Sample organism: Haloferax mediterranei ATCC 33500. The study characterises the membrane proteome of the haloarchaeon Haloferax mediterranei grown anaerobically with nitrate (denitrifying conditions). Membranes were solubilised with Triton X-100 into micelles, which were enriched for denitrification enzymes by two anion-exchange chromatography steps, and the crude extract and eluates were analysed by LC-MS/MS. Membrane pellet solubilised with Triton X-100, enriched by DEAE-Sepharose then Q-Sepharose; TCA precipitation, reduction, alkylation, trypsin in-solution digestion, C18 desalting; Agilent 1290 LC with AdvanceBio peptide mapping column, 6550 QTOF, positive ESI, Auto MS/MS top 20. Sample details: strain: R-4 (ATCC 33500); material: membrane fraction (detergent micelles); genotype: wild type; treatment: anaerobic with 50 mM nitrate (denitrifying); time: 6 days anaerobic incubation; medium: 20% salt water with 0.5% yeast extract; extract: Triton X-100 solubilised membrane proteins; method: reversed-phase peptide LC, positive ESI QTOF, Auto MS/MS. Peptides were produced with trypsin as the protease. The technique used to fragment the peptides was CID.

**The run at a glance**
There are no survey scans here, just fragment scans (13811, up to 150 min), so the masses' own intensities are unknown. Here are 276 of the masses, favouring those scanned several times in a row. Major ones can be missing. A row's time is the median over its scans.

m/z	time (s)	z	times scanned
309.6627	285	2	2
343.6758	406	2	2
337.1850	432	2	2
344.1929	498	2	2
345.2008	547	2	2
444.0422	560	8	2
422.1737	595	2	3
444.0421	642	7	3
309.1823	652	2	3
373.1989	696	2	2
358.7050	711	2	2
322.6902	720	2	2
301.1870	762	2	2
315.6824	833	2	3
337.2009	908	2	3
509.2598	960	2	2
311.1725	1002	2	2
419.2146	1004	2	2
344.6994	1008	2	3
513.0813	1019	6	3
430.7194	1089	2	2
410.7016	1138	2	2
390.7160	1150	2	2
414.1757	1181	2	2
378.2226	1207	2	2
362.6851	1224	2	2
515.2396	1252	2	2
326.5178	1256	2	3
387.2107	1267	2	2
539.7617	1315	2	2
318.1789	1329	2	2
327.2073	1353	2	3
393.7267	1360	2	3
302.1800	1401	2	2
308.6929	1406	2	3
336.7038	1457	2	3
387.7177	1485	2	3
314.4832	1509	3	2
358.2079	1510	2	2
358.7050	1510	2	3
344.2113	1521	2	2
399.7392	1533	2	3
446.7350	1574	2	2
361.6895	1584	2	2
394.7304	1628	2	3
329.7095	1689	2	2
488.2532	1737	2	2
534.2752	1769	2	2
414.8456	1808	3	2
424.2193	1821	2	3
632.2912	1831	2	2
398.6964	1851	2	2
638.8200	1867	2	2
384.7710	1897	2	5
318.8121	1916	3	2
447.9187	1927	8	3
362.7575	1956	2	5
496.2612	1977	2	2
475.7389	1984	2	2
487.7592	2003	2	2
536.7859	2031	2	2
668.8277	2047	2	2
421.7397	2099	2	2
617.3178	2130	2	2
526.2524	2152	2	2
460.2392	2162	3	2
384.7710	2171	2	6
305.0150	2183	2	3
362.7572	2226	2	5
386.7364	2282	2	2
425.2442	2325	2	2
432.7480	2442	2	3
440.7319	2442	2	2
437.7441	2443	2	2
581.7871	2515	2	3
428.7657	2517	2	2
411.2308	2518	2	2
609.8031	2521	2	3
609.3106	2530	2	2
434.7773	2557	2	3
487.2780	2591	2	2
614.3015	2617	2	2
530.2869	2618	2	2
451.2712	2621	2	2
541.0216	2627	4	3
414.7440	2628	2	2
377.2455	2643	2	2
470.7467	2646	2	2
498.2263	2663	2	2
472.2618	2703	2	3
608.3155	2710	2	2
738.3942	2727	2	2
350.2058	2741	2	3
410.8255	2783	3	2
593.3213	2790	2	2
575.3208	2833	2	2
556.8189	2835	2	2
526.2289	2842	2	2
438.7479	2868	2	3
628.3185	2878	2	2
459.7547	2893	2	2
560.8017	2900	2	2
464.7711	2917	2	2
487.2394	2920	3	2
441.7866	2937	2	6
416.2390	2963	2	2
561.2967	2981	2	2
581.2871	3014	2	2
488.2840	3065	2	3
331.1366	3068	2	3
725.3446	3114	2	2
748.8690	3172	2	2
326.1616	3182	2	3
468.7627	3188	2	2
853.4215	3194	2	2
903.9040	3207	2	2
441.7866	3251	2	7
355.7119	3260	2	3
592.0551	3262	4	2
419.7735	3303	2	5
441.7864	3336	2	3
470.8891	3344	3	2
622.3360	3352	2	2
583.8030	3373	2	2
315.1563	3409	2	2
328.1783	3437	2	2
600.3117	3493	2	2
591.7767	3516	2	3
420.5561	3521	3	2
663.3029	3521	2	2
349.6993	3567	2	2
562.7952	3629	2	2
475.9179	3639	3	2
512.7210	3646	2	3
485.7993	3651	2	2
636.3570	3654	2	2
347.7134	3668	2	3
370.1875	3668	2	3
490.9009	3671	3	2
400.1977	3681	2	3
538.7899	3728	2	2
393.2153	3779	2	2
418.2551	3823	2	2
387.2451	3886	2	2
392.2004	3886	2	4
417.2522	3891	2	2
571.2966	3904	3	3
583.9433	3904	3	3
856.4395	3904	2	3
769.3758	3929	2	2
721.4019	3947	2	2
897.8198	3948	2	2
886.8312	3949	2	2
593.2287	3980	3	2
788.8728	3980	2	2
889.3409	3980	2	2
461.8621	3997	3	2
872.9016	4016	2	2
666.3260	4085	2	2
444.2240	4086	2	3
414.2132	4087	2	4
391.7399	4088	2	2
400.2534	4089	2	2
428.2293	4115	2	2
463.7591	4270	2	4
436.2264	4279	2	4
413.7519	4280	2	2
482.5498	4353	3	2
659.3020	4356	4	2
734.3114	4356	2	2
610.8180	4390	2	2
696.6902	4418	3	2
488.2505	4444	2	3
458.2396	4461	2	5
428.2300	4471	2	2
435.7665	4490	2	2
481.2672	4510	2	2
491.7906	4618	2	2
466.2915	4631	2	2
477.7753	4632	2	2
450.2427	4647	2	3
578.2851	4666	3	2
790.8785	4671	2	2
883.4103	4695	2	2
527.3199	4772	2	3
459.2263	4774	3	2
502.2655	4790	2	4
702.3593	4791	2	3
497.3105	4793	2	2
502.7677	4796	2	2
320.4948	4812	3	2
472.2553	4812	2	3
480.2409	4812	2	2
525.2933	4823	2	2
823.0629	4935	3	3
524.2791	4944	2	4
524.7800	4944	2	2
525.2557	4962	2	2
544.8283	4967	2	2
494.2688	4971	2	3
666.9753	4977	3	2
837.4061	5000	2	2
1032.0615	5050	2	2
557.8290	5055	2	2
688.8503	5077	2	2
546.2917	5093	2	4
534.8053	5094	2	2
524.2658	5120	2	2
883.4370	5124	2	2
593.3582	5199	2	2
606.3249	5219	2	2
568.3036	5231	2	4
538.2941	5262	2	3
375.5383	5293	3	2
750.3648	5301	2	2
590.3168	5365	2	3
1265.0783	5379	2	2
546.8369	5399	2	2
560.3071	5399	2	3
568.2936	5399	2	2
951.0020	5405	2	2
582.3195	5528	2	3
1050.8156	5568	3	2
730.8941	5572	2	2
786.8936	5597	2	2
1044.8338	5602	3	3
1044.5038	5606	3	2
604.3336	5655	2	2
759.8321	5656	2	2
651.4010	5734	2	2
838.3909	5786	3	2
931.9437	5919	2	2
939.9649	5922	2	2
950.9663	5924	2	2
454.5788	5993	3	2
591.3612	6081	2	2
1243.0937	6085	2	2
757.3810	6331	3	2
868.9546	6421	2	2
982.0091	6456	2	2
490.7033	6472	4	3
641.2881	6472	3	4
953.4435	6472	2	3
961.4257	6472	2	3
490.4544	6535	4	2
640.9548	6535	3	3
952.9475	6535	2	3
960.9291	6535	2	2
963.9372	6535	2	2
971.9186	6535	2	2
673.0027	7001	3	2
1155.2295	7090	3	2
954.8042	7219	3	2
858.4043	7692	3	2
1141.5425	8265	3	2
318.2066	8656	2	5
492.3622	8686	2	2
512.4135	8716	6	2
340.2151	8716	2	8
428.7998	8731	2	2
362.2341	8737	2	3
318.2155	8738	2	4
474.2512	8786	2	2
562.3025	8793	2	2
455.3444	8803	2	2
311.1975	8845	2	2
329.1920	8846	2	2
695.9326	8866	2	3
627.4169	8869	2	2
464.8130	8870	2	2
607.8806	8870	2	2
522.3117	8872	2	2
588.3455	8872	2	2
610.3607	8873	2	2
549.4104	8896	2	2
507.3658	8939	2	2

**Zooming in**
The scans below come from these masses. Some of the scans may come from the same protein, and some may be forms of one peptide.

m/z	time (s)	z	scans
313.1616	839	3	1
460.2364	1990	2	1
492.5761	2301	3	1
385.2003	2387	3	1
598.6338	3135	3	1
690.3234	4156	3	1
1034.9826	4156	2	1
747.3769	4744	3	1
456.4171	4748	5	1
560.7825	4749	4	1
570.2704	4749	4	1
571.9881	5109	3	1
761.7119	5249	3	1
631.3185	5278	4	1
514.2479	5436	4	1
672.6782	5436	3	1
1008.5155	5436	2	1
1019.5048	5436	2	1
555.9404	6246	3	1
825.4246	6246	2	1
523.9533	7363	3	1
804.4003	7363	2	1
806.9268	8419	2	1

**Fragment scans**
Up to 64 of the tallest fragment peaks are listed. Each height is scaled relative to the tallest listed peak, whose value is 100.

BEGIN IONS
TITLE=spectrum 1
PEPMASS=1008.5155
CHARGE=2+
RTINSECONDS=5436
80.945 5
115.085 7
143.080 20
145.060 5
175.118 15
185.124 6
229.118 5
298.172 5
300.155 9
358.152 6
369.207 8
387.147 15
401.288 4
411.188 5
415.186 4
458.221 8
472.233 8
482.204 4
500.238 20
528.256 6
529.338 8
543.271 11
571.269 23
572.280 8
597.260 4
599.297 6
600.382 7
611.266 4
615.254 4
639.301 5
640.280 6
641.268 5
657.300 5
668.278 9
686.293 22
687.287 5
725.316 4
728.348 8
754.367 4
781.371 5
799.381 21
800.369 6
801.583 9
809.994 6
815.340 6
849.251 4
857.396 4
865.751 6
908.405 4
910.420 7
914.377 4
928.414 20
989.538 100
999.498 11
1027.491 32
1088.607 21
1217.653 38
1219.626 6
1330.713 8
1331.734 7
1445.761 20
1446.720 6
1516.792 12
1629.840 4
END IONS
Best candidate: AAEDLADIEVPEYAQIIR (prob. 99%)
From: NADH dehydrogenase, subunit CD (Ubiquinone) (nuoCD, I3R386)
Peak annotations:
y8	989.538
y10	1217.653
b10	1027.491
b6	571.269
b7	686.293
y9	1088.607
b8	799.381
b9	928.414
b5	500.238
y12	1445.761
b2	143.080
y1	175.118
b4	387.147
y13	1516.792
precursor-H2O++	999.498
a6	543.271
b7-H2O	668.278
internal DLA	300.155
y4	529.338
y11	1330.713
y5	600.382
b9-H2O	910.420
a2	115.085
b8-H2O	781.371
internal DL	229.118
y3	401.288

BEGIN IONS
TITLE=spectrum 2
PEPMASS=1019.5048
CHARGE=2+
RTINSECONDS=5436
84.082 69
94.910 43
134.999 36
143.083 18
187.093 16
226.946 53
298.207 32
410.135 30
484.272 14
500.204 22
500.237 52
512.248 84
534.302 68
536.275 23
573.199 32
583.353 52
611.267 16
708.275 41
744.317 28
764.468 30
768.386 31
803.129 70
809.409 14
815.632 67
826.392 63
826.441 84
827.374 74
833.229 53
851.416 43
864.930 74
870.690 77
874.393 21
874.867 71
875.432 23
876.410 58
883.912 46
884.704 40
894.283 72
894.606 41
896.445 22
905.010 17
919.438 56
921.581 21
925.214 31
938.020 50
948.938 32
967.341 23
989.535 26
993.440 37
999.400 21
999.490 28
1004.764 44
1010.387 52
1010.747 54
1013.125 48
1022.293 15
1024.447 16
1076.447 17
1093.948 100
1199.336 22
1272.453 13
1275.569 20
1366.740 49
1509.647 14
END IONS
Best candidate: AAEDLADIEVPEYAQIIR with a sodium ion in place of a proton (+21.982 Da); the site is not settled (prob. 30%); other (prob. 70%)
From: NADH dehydrogenase, subunit CD (Ubiquinone) (nuoCD, I3R386), if the peptide is right
Peak annotations:
y14++	826.441
b5	500.237
y5-NH3	583.353
b7	708.275
y8	989.535
y15-NH3++	875.432
b12	1275.569
b2	143.083
b14	1509.647

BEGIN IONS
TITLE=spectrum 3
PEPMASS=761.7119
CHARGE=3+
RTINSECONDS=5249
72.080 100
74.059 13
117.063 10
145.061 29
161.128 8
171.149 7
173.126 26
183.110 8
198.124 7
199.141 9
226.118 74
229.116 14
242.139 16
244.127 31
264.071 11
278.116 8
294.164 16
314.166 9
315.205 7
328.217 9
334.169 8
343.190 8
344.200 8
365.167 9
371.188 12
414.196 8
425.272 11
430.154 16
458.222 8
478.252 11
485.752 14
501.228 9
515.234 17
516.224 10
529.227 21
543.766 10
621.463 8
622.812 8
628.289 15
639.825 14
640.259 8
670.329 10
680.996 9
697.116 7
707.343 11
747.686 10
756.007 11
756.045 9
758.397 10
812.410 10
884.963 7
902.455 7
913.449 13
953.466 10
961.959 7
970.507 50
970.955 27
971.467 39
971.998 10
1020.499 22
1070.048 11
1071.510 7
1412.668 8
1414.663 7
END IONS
Best candidate: [Carbamyl]-TVVDGEQVVDLDPDIGYLHR (prob. 40%); other (prob. 60%)
From: NADH dehydrogenase, subunit CD (Ubiquinone) (nuoCD, I3R386), if the peptide is right
Peak annotations:
Imm-V	72.080
b2-H2O	226.118
y8	970.507
b2	244.127
b1	145.061
y17++	970.955
y18++	1020.499
b5	515.234
y2-H2O	294.164
internal DGEQ	430.154
internal DL	229.116
y8++	485.752
y16++	913.449
Imm-T	74.059
internal VVDG	371.188
y19++	1070.048
b9-NH3	953.466
a1	117.063
internal VV	199.141
precursor-NH3+++	756.045
b4	458.222
b3	343.190
internal GEQV	414.196
internal VV-CO	171.149
y17-H2O++	961.959
y15++	884.963
a3	315.205

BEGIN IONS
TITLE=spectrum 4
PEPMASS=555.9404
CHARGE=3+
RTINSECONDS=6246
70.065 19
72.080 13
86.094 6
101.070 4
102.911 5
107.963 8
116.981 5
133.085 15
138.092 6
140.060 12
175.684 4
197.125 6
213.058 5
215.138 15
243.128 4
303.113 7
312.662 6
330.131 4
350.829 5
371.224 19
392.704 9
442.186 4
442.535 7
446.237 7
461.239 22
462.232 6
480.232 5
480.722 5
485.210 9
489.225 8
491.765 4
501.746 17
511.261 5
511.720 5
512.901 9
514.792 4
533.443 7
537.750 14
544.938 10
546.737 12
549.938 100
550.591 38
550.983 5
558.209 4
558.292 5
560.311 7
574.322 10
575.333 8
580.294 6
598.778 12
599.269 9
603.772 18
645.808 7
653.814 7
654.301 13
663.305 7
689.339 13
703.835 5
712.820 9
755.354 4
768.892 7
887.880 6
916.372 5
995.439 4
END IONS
Best candidate: EIVQNILEDLTGQR + a calcium ion in place of two protons (+37.947 Da) (site open) (prob. 30%); ELVQNILEDLTGQR plus a calcium ion in place of two protons (+37.947 Da), site not determined (prob. 10%); other (prob. 60%)
From: NADH dehydrogenase, subunit CD (Ubiquinone) (nuoCD, I3R386), if the peptide is right
Peak annotations, assuming the first:
precursor-H2O+++	549.938
y4	461.239
a2	215.138
y11-NH3++	654.301
y6	689.339
Imm-V	72.080
y10++	598.778
y5	574.322
y8++	485.210
y13++	768.892
Imm-L/I	86.094
y12-NH3++	703.835
Imm-Q	101.070
b2	243.128

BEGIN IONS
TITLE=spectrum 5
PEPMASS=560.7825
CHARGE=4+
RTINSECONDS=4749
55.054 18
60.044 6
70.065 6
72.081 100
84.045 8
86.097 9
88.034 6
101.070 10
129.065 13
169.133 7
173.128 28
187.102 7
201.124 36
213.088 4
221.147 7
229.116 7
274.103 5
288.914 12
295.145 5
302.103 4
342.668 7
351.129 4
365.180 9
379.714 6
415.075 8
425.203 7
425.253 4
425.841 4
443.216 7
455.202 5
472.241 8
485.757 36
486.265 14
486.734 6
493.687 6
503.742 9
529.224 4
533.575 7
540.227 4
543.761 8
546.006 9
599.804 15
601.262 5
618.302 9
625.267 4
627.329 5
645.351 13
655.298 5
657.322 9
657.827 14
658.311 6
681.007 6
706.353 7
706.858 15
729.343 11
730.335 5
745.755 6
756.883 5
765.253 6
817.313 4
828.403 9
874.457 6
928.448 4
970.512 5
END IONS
Best candidate: TVVDGEQVVDLDPDIGYLHR (prob. 90%)
From: NADH dehydrogenase, subunit CD (Ubiquinone) (nuoCD, I3R386)
Peak annotations:
Imm-V	72.081
b2	201.124
y8++	485.757
a2	173.128
y10++	599.804
y12++	706.858
y11++ M+1	657.827
y5	645.351
b7	729.343
Imm-Q	101.070
b8	828.403
Imm-L/I	86.097
y11++	657.322
Imm-E-H2O	84.045
b5	472.241
internal DL	229.116
y6++	379.714
Imm-P	70.065
y8	970.512
internal DP	213.088

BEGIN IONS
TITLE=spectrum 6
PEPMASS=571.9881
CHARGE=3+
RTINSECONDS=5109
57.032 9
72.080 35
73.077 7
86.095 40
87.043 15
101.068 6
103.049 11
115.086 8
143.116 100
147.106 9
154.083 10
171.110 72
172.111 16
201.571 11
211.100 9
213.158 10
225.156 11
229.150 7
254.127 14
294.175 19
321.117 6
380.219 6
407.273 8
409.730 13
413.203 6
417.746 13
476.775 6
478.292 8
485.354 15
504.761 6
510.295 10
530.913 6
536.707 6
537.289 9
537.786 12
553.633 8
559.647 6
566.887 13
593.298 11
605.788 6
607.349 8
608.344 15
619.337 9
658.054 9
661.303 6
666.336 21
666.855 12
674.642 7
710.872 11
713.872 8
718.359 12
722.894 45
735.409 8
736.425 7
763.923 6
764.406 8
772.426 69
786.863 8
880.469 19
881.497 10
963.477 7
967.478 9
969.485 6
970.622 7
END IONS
Best candidate: not identified

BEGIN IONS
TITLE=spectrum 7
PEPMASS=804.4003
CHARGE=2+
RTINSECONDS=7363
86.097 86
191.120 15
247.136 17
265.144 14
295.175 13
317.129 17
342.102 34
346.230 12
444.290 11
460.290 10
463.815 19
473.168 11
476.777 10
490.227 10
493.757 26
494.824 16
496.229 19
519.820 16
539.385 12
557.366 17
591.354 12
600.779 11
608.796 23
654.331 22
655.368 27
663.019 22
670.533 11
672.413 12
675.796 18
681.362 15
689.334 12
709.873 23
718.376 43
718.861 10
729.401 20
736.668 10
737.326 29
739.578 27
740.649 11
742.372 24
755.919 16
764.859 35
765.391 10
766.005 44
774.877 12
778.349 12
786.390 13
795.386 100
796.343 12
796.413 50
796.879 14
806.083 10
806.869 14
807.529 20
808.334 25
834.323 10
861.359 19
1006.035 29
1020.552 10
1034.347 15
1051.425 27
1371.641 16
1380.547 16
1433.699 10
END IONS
Best candidate: not identified

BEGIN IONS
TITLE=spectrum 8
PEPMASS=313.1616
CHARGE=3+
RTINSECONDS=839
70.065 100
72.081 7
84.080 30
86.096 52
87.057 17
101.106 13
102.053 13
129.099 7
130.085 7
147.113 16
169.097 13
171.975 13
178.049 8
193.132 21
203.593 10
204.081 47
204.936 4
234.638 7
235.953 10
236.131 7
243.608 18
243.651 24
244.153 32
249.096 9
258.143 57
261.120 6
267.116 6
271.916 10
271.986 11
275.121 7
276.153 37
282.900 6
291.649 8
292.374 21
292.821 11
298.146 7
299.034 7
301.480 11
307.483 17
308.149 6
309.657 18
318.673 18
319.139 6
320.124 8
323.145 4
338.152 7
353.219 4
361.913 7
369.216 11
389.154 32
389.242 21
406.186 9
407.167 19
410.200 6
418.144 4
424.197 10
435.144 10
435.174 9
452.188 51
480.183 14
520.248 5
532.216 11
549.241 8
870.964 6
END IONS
Best candidate: EHANPLEK (prob. 95%)
From: NADH dehydrogenase, subunit CD (Ubiquinone) (nuoCD, I3R386)
Peak annotations:
Imm-P	70.065
y2-H2O	258.143
Imm-L/I	86.096
b4	452.188
y2	276.153
Imm-K-NH3	84.080
y4++	243.651
y3	389.242
Imm-N	87.057
precursor-NH3+++	307.483
y1	147.113
a1	102.053
Imm-K	101.106
b5-NH3	532.216
a4	424.197
b2-H2O	249.096
b5	549.241
y1-NH3	130.085
b5++	275.121
b3	338.152
internal HAN	323.145

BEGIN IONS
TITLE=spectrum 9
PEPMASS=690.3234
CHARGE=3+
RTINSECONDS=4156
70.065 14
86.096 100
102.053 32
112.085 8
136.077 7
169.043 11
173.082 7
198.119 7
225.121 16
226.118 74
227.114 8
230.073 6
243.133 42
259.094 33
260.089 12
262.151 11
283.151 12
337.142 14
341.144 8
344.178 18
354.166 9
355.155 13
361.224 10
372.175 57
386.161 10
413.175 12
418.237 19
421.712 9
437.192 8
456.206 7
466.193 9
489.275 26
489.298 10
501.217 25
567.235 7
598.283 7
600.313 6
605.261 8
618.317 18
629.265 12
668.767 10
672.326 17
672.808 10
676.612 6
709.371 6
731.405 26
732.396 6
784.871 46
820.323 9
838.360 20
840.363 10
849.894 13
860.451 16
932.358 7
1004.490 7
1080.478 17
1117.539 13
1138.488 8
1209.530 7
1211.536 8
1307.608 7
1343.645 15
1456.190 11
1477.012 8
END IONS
Best candidate: [Acetyl]-SLEEPQPEDAAELEAGVSR (prob. 99%)
From: NADH dehydrogenase, subunit CD (Ubiquinone) (nuoCD, I3R386)
Peak annotations:
Imm-L/I	86.096
internal PQ	226.118
b3	372.175
y15++	784.871
b2	243.133
internal EE	259.094
y5	489.275
y7	731.405
b4	501.217
y4	418.237
a3	344.178
y6	618.317
y13++	672.326
b2-H2O	225.121
y8	860.451
y13	1343.645
Imm-P	70.065
y11	1117.539
y2	262.151
y3	361.224
b3-H2O	354.166
Imm-R-NH3	112.085
b10	1138.488
b11	1209.530
b5	598.283
y6-H2O	600.313

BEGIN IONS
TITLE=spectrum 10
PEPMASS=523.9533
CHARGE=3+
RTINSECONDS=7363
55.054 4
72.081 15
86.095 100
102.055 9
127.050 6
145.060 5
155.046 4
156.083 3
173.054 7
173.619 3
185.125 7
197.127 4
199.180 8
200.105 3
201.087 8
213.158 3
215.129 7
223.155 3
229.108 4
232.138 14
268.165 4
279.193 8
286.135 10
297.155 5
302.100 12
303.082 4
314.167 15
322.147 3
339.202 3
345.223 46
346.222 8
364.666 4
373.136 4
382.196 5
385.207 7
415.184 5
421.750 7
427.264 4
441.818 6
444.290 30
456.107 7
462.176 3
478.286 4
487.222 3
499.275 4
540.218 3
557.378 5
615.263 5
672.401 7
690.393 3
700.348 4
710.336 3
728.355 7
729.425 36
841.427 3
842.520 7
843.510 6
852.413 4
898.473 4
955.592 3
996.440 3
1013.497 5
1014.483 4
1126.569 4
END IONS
Best candidate: GDELAELLGDLVIGR (prob. 99%)
From: NADH dehydrogenase, subunit CD (Ubiquinone) (nuoCD, I3R386)
Peak annotations:
Imm-L/I	86.095
y3	345.223
y7	729.425
y4	444.290
Imm-V	72.081
y2	232.138
b3	302.100
Imm-E	102.055
internal AE	201.087
y5++	279.193
b7	728.355
b2	173.054
y8	842.520
y8++	421.750
y6	672.401
internal GDLV	385.207
a2	145.060
b6	615.263
b10	1013.497
y5	557.378
b4	415.184
y4-NH3	427.264
a7	700.348
b11	1126.569
b2-H2O	155.046
y13-H2O++	690.393
internal LV	213.158
y9	955.592
b7-H2O	710.336
b8	841.427

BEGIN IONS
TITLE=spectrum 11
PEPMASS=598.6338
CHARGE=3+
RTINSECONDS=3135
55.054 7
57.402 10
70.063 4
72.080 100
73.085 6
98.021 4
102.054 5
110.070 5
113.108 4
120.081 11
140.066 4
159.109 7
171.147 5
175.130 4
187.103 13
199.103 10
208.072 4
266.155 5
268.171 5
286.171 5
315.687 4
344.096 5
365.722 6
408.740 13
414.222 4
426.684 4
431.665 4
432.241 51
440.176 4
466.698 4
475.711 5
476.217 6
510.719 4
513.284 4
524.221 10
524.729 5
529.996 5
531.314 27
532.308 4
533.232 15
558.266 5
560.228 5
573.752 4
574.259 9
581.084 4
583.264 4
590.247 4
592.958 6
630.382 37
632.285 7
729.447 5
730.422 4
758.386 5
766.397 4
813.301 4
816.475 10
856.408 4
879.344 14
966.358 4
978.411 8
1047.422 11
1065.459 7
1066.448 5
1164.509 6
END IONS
Best candidate: FDDRTDEVSVVVPTSK (prob. 90%)
From: NADH dehydrogenase, subunit CD (Ubiquinone) (nuoCD, I3R386)
Peak annotations:
Imm-V	72.080
y4	432.241
y6	630.382
y5	531.314
b9++	533.232
b7	879.344
y8++	408.740
Imm-F	120.081
b9-H2O	1047.422
y8	816.475
b9-H2O++	524.221
b10-NH3++	574.259
b8	978.411
b9	1065.459
b11++	632.285
precursor-NH3+++	592.958
b10	1164.509
y7	729.447
y5++	266.155
Imm-E	102.054
y14++	766.397
b7++	440.176
b10-H2O++	573.752
b7-NH3++	431.665
Imm-P	70.063

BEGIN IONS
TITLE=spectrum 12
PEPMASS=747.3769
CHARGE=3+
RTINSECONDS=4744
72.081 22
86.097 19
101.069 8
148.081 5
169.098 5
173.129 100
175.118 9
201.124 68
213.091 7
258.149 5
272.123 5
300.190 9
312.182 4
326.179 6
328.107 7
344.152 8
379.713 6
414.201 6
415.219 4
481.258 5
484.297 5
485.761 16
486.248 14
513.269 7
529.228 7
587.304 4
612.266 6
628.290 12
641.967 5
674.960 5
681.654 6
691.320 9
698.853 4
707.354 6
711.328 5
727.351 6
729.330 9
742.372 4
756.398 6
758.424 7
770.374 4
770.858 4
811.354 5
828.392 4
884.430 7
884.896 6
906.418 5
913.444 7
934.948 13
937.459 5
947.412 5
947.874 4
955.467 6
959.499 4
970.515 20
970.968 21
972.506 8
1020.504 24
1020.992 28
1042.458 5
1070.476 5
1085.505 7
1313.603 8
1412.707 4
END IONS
Same neutral mass as scan 5, at another charge and at about the same time. The peaks in common include that scan's b2, b7, y6++, y8 and y8++.
Best candidate: TVVDGEQVVDLDPDIGYLHR (prob. 90%)
From: NADH dehydrogenase, subunit CD (Ubiquinone) (nuoCD, I3R386)
Peak annotations:
a2	173.129
b2	201.124
y18++	1020.504
Imm-V	72.081
y17++	970.968
y8	970.515
Imm-L/I	86.097
y8++	485.761
b7	729.330
y1	175.118
b3	300.190
Imm-Q	101.069
y6	758.424
y16++	913.444
y13++	756.398
y6++	379.713
y2-NH3++	148.081
b7-H2O	711.328
internal VDG	272.123
y2	312.182
b4	415.219
y12	1412.707

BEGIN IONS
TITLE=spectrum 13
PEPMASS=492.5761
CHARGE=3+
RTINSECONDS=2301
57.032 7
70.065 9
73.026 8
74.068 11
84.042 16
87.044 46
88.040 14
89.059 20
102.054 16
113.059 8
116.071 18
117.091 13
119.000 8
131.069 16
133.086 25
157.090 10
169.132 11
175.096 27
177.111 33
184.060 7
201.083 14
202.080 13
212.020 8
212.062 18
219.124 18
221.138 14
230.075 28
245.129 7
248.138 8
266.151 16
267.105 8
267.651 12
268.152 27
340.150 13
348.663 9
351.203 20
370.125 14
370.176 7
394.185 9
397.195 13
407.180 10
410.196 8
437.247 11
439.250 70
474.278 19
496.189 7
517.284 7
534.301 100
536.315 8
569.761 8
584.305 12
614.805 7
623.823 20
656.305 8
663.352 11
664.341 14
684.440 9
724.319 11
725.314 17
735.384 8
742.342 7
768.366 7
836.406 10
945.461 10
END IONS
Best candidate: DNPVSQTAEPVYR (prob. 90%)
From: NADH dehydrogenase, subunit CD (Ubiquinone) (nuoCD, I3R386)
Peak annotations:
y4	534.301
b2	230.075
y11++	623.823
b7-NH3	725.314
Imm-E	102.054
a1	88.040
a2	202.080
internal PVSQTA	584.305
y4++	267.651
y3	437.247
y5	663.352
b7-H2O	724.319
y8-H2O	945.461
Imm-P	70.065
b7	742.342
y4-NH3	517.284

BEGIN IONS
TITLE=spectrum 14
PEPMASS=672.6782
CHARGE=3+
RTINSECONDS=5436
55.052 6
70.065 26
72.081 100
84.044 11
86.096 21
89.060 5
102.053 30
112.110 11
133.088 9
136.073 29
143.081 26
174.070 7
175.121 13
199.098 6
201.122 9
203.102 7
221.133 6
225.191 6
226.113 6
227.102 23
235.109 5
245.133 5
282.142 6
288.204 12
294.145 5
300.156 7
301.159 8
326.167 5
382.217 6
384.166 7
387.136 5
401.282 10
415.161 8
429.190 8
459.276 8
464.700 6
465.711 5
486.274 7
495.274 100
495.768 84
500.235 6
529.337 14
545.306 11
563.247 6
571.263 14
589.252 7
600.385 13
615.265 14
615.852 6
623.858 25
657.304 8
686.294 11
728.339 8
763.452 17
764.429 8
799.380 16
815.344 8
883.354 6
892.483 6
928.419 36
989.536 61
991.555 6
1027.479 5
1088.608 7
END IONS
The same neutral mass as scan 1, in a different charge state and at about the same time. Shared peaks include scan 1's b9, b10, y1, y3, y4, y5, y8 and y9.
Best candidate: AAEDLADIEVPEYAQIIR (prob. 99%)
From: NADH dehydrogenase, subunit CD (Ubiquinone) (nuoCD, I3R386)
Peak annotations:
Imm-V	72.081
y8++	495.274
y8	989.536
b9	928.419
Imm-Y	136.073
Imm-P	70.065
b2	143.081
internal PE	227.102
Imm-L/I	86.096
y6	763.452
b8	799.380
b6	571.263
y4	529.337
y1	175.121
y5	600.385
y2	288.204
b7	686.294
Imm-E-H2O	84.044
y3	401.282
y8-H2O++	486.274
y9	1088.608
internal DLA	300.156
b5	500.235
y6++	382.217
y7	892.483
internal EVP	326.167
b10	1027.479
internal YA	235.109

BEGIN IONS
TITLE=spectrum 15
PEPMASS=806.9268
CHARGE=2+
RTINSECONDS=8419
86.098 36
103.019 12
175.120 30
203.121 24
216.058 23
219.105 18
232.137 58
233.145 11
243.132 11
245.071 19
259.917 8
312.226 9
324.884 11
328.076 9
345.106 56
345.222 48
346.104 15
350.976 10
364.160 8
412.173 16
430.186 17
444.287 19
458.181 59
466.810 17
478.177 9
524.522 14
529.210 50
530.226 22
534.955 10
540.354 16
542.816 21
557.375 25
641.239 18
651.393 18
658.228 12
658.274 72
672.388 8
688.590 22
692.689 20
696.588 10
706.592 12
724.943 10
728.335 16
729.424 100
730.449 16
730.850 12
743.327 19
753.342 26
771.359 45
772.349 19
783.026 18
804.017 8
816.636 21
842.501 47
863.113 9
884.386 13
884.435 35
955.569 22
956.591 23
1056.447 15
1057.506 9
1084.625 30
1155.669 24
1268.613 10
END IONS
Relative to scan 10, the neutral mass is about 43.00 Da heavier. Recurring here: that scan's y2, y3, y4, y5, y6, y7 and y8. Moved by the same mass: scan 10's b2 to 216.058, b3 to 345.106, b4 to 458.181, b6 to 658.274, b7 to 771.359.
Best candidate: [Carbamyl]-GDELAELLGDLVIGR (prob. 90%)
From: NADH dehydrogenase, subunit CD (Ubiquinone) (nuoCD, I3R386)
Peak annotations:
y7	729.424
b6	658.274
b4	458.181
y2	232.137
b3	345.106
y3	345.222
y8	842.501
b7	771.359
Imm-L/I	86.098
b8	884.435
y1	175.120
y10	1084.625
b7-H2O	753.342
y5	557.375
y11	1155.669
b2	216.058
y9	955.569
y10++	542.816
y4	444.287
y5-NH3	540.354
internal EL	243.132
b12	1268.613
y6	672.388

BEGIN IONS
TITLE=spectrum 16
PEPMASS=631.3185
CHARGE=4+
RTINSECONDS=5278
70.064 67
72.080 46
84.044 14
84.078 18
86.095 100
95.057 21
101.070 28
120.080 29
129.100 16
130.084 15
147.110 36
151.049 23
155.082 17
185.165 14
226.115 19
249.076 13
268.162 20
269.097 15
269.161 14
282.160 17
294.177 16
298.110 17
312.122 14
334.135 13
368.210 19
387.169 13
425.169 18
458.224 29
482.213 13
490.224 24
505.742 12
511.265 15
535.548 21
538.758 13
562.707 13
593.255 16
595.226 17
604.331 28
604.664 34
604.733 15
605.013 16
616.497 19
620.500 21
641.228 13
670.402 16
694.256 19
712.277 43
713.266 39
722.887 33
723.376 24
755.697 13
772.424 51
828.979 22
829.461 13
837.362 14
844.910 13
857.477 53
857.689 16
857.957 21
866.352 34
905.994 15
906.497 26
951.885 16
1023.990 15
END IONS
Best candidate: EEHMNAPGLVIRPDEVQEALFK (prob. 90%)
From: NADH dehydrogenase, subunit CD (Ubiquinone) (nuoCD, I3R386)
Peak annotations:
Imm-L/I	86.095
Imm-P	70.064
y15++	857.477
y13++	772.424
Imm-V	72.080
b6	712.277
y1	147.110
b8	866.352
y16+++ M+1	604.664
y12++	722.887
Imm-F	120.080
Imm-Q	101.070
y16+++	604.331
y16++ M+1	906.497
b9++	490.224
y14++	828.979
b6-H2O	694.256
y6++	368.210
b8-NH3++	425.169
internal PG	155.082
y2	294.177
y1-H2O	129.100
y1-NH3	130.084
y16++	905.994
Imm-E-H2O	84.044
b5	641.228
b15++	844.910

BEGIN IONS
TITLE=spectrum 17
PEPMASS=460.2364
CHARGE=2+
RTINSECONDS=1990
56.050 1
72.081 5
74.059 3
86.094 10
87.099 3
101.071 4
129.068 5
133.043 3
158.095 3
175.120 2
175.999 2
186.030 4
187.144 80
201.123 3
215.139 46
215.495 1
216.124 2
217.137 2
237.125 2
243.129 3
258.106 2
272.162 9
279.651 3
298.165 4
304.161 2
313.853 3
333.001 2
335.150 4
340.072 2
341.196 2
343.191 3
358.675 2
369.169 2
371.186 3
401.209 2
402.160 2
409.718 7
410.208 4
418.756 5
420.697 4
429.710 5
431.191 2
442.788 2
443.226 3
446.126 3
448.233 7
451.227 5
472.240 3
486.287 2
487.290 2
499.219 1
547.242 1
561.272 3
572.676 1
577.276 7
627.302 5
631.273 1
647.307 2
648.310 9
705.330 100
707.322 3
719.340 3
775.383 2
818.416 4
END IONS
Best candidate: TLGAELC[Carbamidomethyl]R (prob. 99%)
From: NADH dehydrogenase, subunit CD (Ubiquinone) (nuoCD, I3R386)
Peak annotations:
y6	705.330
a2	187.144
b2	215.139
Imm-L/I	86.094
b3	272.162
y5	648.310
y7++	409.718
y3	448.233
y4	577.276
precursor-H2O++	451.227
y2	335.150
y7	818.416
a1	74.059
Imm-C(cam)	133.043
b5	472.240
y1-NH3	158.095
b4	343.191
y1	175.120
internal GAE	258.106

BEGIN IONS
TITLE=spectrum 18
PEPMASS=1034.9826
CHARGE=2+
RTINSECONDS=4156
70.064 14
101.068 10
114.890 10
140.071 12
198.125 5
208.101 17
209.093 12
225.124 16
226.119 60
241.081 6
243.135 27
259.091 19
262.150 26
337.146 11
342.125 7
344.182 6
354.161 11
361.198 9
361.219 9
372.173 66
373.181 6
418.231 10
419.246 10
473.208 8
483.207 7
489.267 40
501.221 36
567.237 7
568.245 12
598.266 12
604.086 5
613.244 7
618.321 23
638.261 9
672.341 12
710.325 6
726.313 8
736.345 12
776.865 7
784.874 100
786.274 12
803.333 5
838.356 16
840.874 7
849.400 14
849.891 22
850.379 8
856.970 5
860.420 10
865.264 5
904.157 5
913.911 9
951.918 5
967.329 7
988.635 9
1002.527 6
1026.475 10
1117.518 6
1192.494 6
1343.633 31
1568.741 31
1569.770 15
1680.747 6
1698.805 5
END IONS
Same neutral mass as scan 9, at another charge and at about the same time. Recurring here: that scan's b4, y2, y3, y4, y5, y6, y13 and y15++.
Best candidate: [Acetyl]-SLEEPQPEDAAELEAGVSR (prob. 99%)
From: NADH dehydrogenase, subunit CD (Ubiquinone) (nuoCD, I3R386)
Peak annotations:
y15++	784.874
b3	372.173
internal PQ	226.119
y5	489.267
b4	501.221
y13	1343.633
y15	1568.741
b2	243.135
y2	262.150
y6	618.321
internal EE	259.091
b2-H2O	225.124
Imm-P	70.064
y16++	849.400
b5	598.266
y14++	736.345
b3-H2O	354.161
y4	418.231
precursor-NH3++	1026.475
y17++	913.911
y3	361.219
b6	726.313
y16-NH3++	840.874
internal PED	342.125
b4-H2O	483.207
internal PQPED	567.237
internal PEDAAE	613.244
internal EE-H2O	241.081
b11-NH3	1192.494
a3	344.182
y10	1002.527
y16-NH3	1680.747
internal PQ-CO	198.125

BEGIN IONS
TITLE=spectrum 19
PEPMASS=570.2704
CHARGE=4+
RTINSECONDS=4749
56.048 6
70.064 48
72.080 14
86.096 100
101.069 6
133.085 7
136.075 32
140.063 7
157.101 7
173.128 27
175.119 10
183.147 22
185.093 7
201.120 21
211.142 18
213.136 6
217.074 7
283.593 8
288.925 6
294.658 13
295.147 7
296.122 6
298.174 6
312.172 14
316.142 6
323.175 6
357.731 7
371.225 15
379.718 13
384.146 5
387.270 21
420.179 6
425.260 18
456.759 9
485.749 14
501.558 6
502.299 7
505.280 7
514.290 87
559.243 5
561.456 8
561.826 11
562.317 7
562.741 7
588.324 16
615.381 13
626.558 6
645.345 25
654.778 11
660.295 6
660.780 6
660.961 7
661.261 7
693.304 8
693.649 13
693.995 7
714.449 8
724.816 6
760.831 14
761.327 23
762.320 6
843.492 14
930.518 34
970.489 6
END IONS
Best candidate: TVVDGEQVVDLDPDIGYLHR + a calcium ion in place of two protons (+37.947 Da) (site open) (prob. 40%); other (prob. 60%)
From: NADH dehydrogenase, subunit CD (Ubiquinone) (nuoCD, I3R386), if the peptide is right
Peak annotations:
Imm-L/I	86.096
Imm-P	70.064
Imm-Y	136.075
a2	173.128
y5	645.345
b2	201.120
y3	425.260
y4	588.324
Imm-V	72.080
y2	312.172
y6++	379.718
y1	175.119
y2-NH3	295.147
y3++	213.136
y5++	323.175
y17+++	660.295

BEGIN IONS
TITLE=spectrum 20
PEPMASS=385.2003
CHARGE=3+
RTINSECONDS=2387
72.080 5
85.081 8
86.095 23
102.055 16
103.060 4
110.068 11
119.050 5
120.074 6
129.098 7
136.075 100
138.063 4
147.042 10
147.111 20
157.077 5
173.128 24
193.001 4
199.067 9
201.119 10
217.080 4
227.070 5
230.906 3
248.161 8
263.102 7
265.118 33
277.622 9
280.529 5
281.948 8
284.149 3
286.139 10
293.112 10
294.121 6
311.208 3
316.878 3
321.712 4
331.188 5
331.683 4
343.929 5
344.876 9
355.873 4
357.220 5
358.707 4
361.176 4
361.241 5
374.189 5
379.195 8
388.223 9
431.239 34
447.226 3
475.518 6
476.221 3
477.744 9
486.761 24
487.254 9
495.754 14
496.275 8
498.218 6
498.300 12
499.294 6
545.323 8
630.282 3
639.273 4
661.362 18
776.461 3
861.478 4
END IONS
Best candidate: YESIYHLTK (prob. 99%)
From: NADH dehydrogenase, subunit CD (Ubiquinone) (nuoCD, I3R386)
Peak annotations:
Imm-Y	136.075
y7++	431.239
a2	265.118
y8-H2O++	486.761
Imm-L/I	86.095
y1	147.111
y5	661.362
Imm-E	102.055
y8++	495.754
y4	498.300
Imm-H	110.068
b2	293.112
y8-NH3++	487.254
precursor-H2O+++	379.195
y2	248.161
y3	361.241
y5++	331.188
internal ES	217.080
y7	861.478

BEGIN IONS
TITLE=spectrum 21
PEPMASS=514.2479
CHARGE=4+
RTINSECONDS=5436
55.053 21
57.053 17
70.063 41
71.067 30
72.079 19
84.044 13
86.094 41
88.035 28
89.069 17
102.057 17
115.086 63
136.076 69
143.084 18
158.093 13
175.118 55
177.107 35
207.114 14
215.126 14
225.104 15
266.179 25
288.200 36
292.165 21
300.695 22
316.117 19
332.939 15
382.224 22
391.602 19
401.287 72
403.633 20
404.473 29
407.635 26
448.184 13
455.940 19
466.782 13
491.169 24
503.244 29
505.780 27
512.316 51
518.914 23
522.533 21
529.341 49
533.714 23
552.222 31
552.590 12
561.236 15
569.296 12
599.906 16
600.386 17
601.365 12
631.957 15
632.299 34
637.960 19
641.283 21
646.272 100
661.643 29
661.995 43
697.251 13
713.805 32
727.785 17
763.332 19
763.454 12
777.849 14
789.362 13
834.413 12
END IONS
Best candidate: AAEDLADIEVPEYAQIIR with a calcium ion in place of two protons (+37.947 Da) (unlocalised) (prob. 40%); other (prob. 60%)
From: NADH dehydrogenase, subunit CD (Ubiquinone) (nuoCD, I3R386), if the peptide is right
Peak annotations:
y3	401.287
Imm-Y	136.076
a2	115.086
y1	175.118
y4-NH3	512.316
y4	529.341
Imm-L/I	86.094
Imm-P	70.063
y2	288.200
y5++	300.695
y6++	382.224
Imm-V	72.079
y5	600.386
Imm-E-H2O	84.044
y1-NH3	158.093
y6	763.454
y14++	834.413

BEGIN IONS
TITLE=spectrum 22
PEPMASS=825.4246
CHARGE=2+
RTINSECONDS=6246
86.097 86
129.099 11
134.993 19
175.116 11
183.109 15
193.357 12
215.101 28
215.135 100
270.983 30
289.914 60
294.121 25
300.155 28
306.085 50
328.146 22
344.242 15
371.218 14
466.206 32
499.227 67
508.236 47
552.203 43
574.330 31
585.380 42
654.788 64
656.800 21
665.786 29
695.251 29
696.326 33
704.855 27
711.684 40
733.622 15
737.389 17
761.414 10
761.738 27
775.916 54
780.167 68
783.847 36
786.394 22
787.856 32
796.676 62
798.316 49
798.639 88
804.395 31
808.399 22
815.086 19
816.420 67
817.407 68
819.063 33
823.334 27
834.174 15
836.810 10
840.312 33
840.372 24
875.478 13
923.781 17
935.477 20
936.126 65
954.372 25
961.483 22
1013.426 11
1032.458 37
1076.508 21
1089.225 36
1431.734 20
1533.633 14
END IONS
Best candidate: unidentified

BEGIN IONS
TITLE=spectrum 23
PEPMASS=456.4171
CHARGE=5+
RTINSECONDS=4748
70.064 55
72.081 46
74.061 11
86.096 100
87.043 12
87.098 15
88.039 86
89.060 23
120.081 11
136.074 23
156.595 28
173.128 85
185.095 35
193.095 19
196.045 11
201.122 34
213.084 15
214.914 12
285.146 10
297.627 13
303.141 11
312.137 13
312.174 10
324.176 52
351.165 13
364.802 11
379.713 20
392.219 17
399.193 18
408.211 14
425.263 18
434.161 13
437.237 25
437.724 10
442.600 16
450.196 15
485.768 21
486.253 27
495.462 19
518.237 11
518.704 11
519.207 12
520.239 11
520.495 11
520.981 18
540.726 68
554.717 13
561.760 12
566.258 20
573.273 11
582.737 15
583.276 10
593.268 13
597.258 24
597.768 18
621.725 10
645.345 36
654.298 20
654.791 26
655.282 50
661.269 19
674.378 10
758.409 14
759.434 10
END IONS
Best candidate: none found

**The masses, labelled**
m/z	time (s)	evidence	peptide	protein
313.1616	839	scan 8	EHANPLEK	nuoCD
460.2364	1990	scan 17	TLGAELC[Carbamidomethyl]R	nuoCD
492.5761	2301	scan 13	DNPVSQTAEPVYR	nuoCD
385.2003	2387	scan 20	YESIYHLTK	nuoCD
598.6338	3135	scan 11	FDDRTDEVSVVVPTSK	nuoCD
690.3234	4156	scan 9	[Acetyl]-SLEEPQPEDAAELEAGVSR	nuoCD
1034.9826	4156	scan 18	[Acetyl]-SLEEPQPEDAAELEAGVSR	nuoCD
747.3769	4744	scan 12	TVVDGEQVVDLDPDIGYLHR	nuoCD
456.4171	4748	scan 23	unknown	-
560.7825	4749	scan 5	TVVDGEQVVDLDPDIGYLHR	nuoCD
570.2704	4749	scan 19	TVVDGEQVVDLDPDIGYLHR with a calcium ion in place of two protons (+37.947 Da); the site is not settled (only a guess)	nuoCD, if the peptide is right
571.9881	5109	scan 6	unknown	-
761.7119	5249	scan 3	[Carbamyl]-TVVDGEQVVDLDPDIGYLHR (only a guess)	nuoCD, if the peptide is right
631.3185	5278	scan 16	EEHMNAPGLVIRPDEVQEALFK	nuoCD
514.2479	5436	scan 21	AAEDLADIEVPEYAQIIR with a calcium ion in place of two protons (+37.947 Da); the site is not settled (only a guess)	nuoCD, if the peptide is right
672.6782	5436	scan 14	AAEDLADIEVPEYAQIIR	nuoCD
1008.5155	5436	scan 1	AAEDLADIEVPEYAQIIR	nuoCD
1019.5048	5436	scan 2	AAEDLADIEVPEYAQIIR with a sodium ion in place of a proton (+21.982 Da) (unlocalised) (only a guess)	nuoCD, if the peptide is right
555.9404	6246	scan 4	EIVQNILEDLTGQR, carrying a calcium ion in place of two protons (+37.947 Da) at an undetermined site (only a guess)	nuoCD, if the peptide is right
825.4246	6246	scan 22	unknown	-
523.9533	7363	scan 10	GDELAELLGDLVIGR	nuoCD
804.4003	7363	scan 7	unknown	-
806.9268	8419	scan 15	[Carbamyl]-GDELAELLGDLVIGR	nuoCD

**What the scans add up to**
- Scans 1, 5, 8, 9, 10, 11, 12, 13, 14, 15, 16, 17, 18 and 20: 10 peptides of NADH dehydrogenase, subunit CD (Ubiquinone) (nuoCD, I3R386). These scans cover residues 2-57, 79-116, 169-176, 205-224 and 262-287 of its 557 residues. Scans 2, 3, 4, 19 and 21 may belong here too.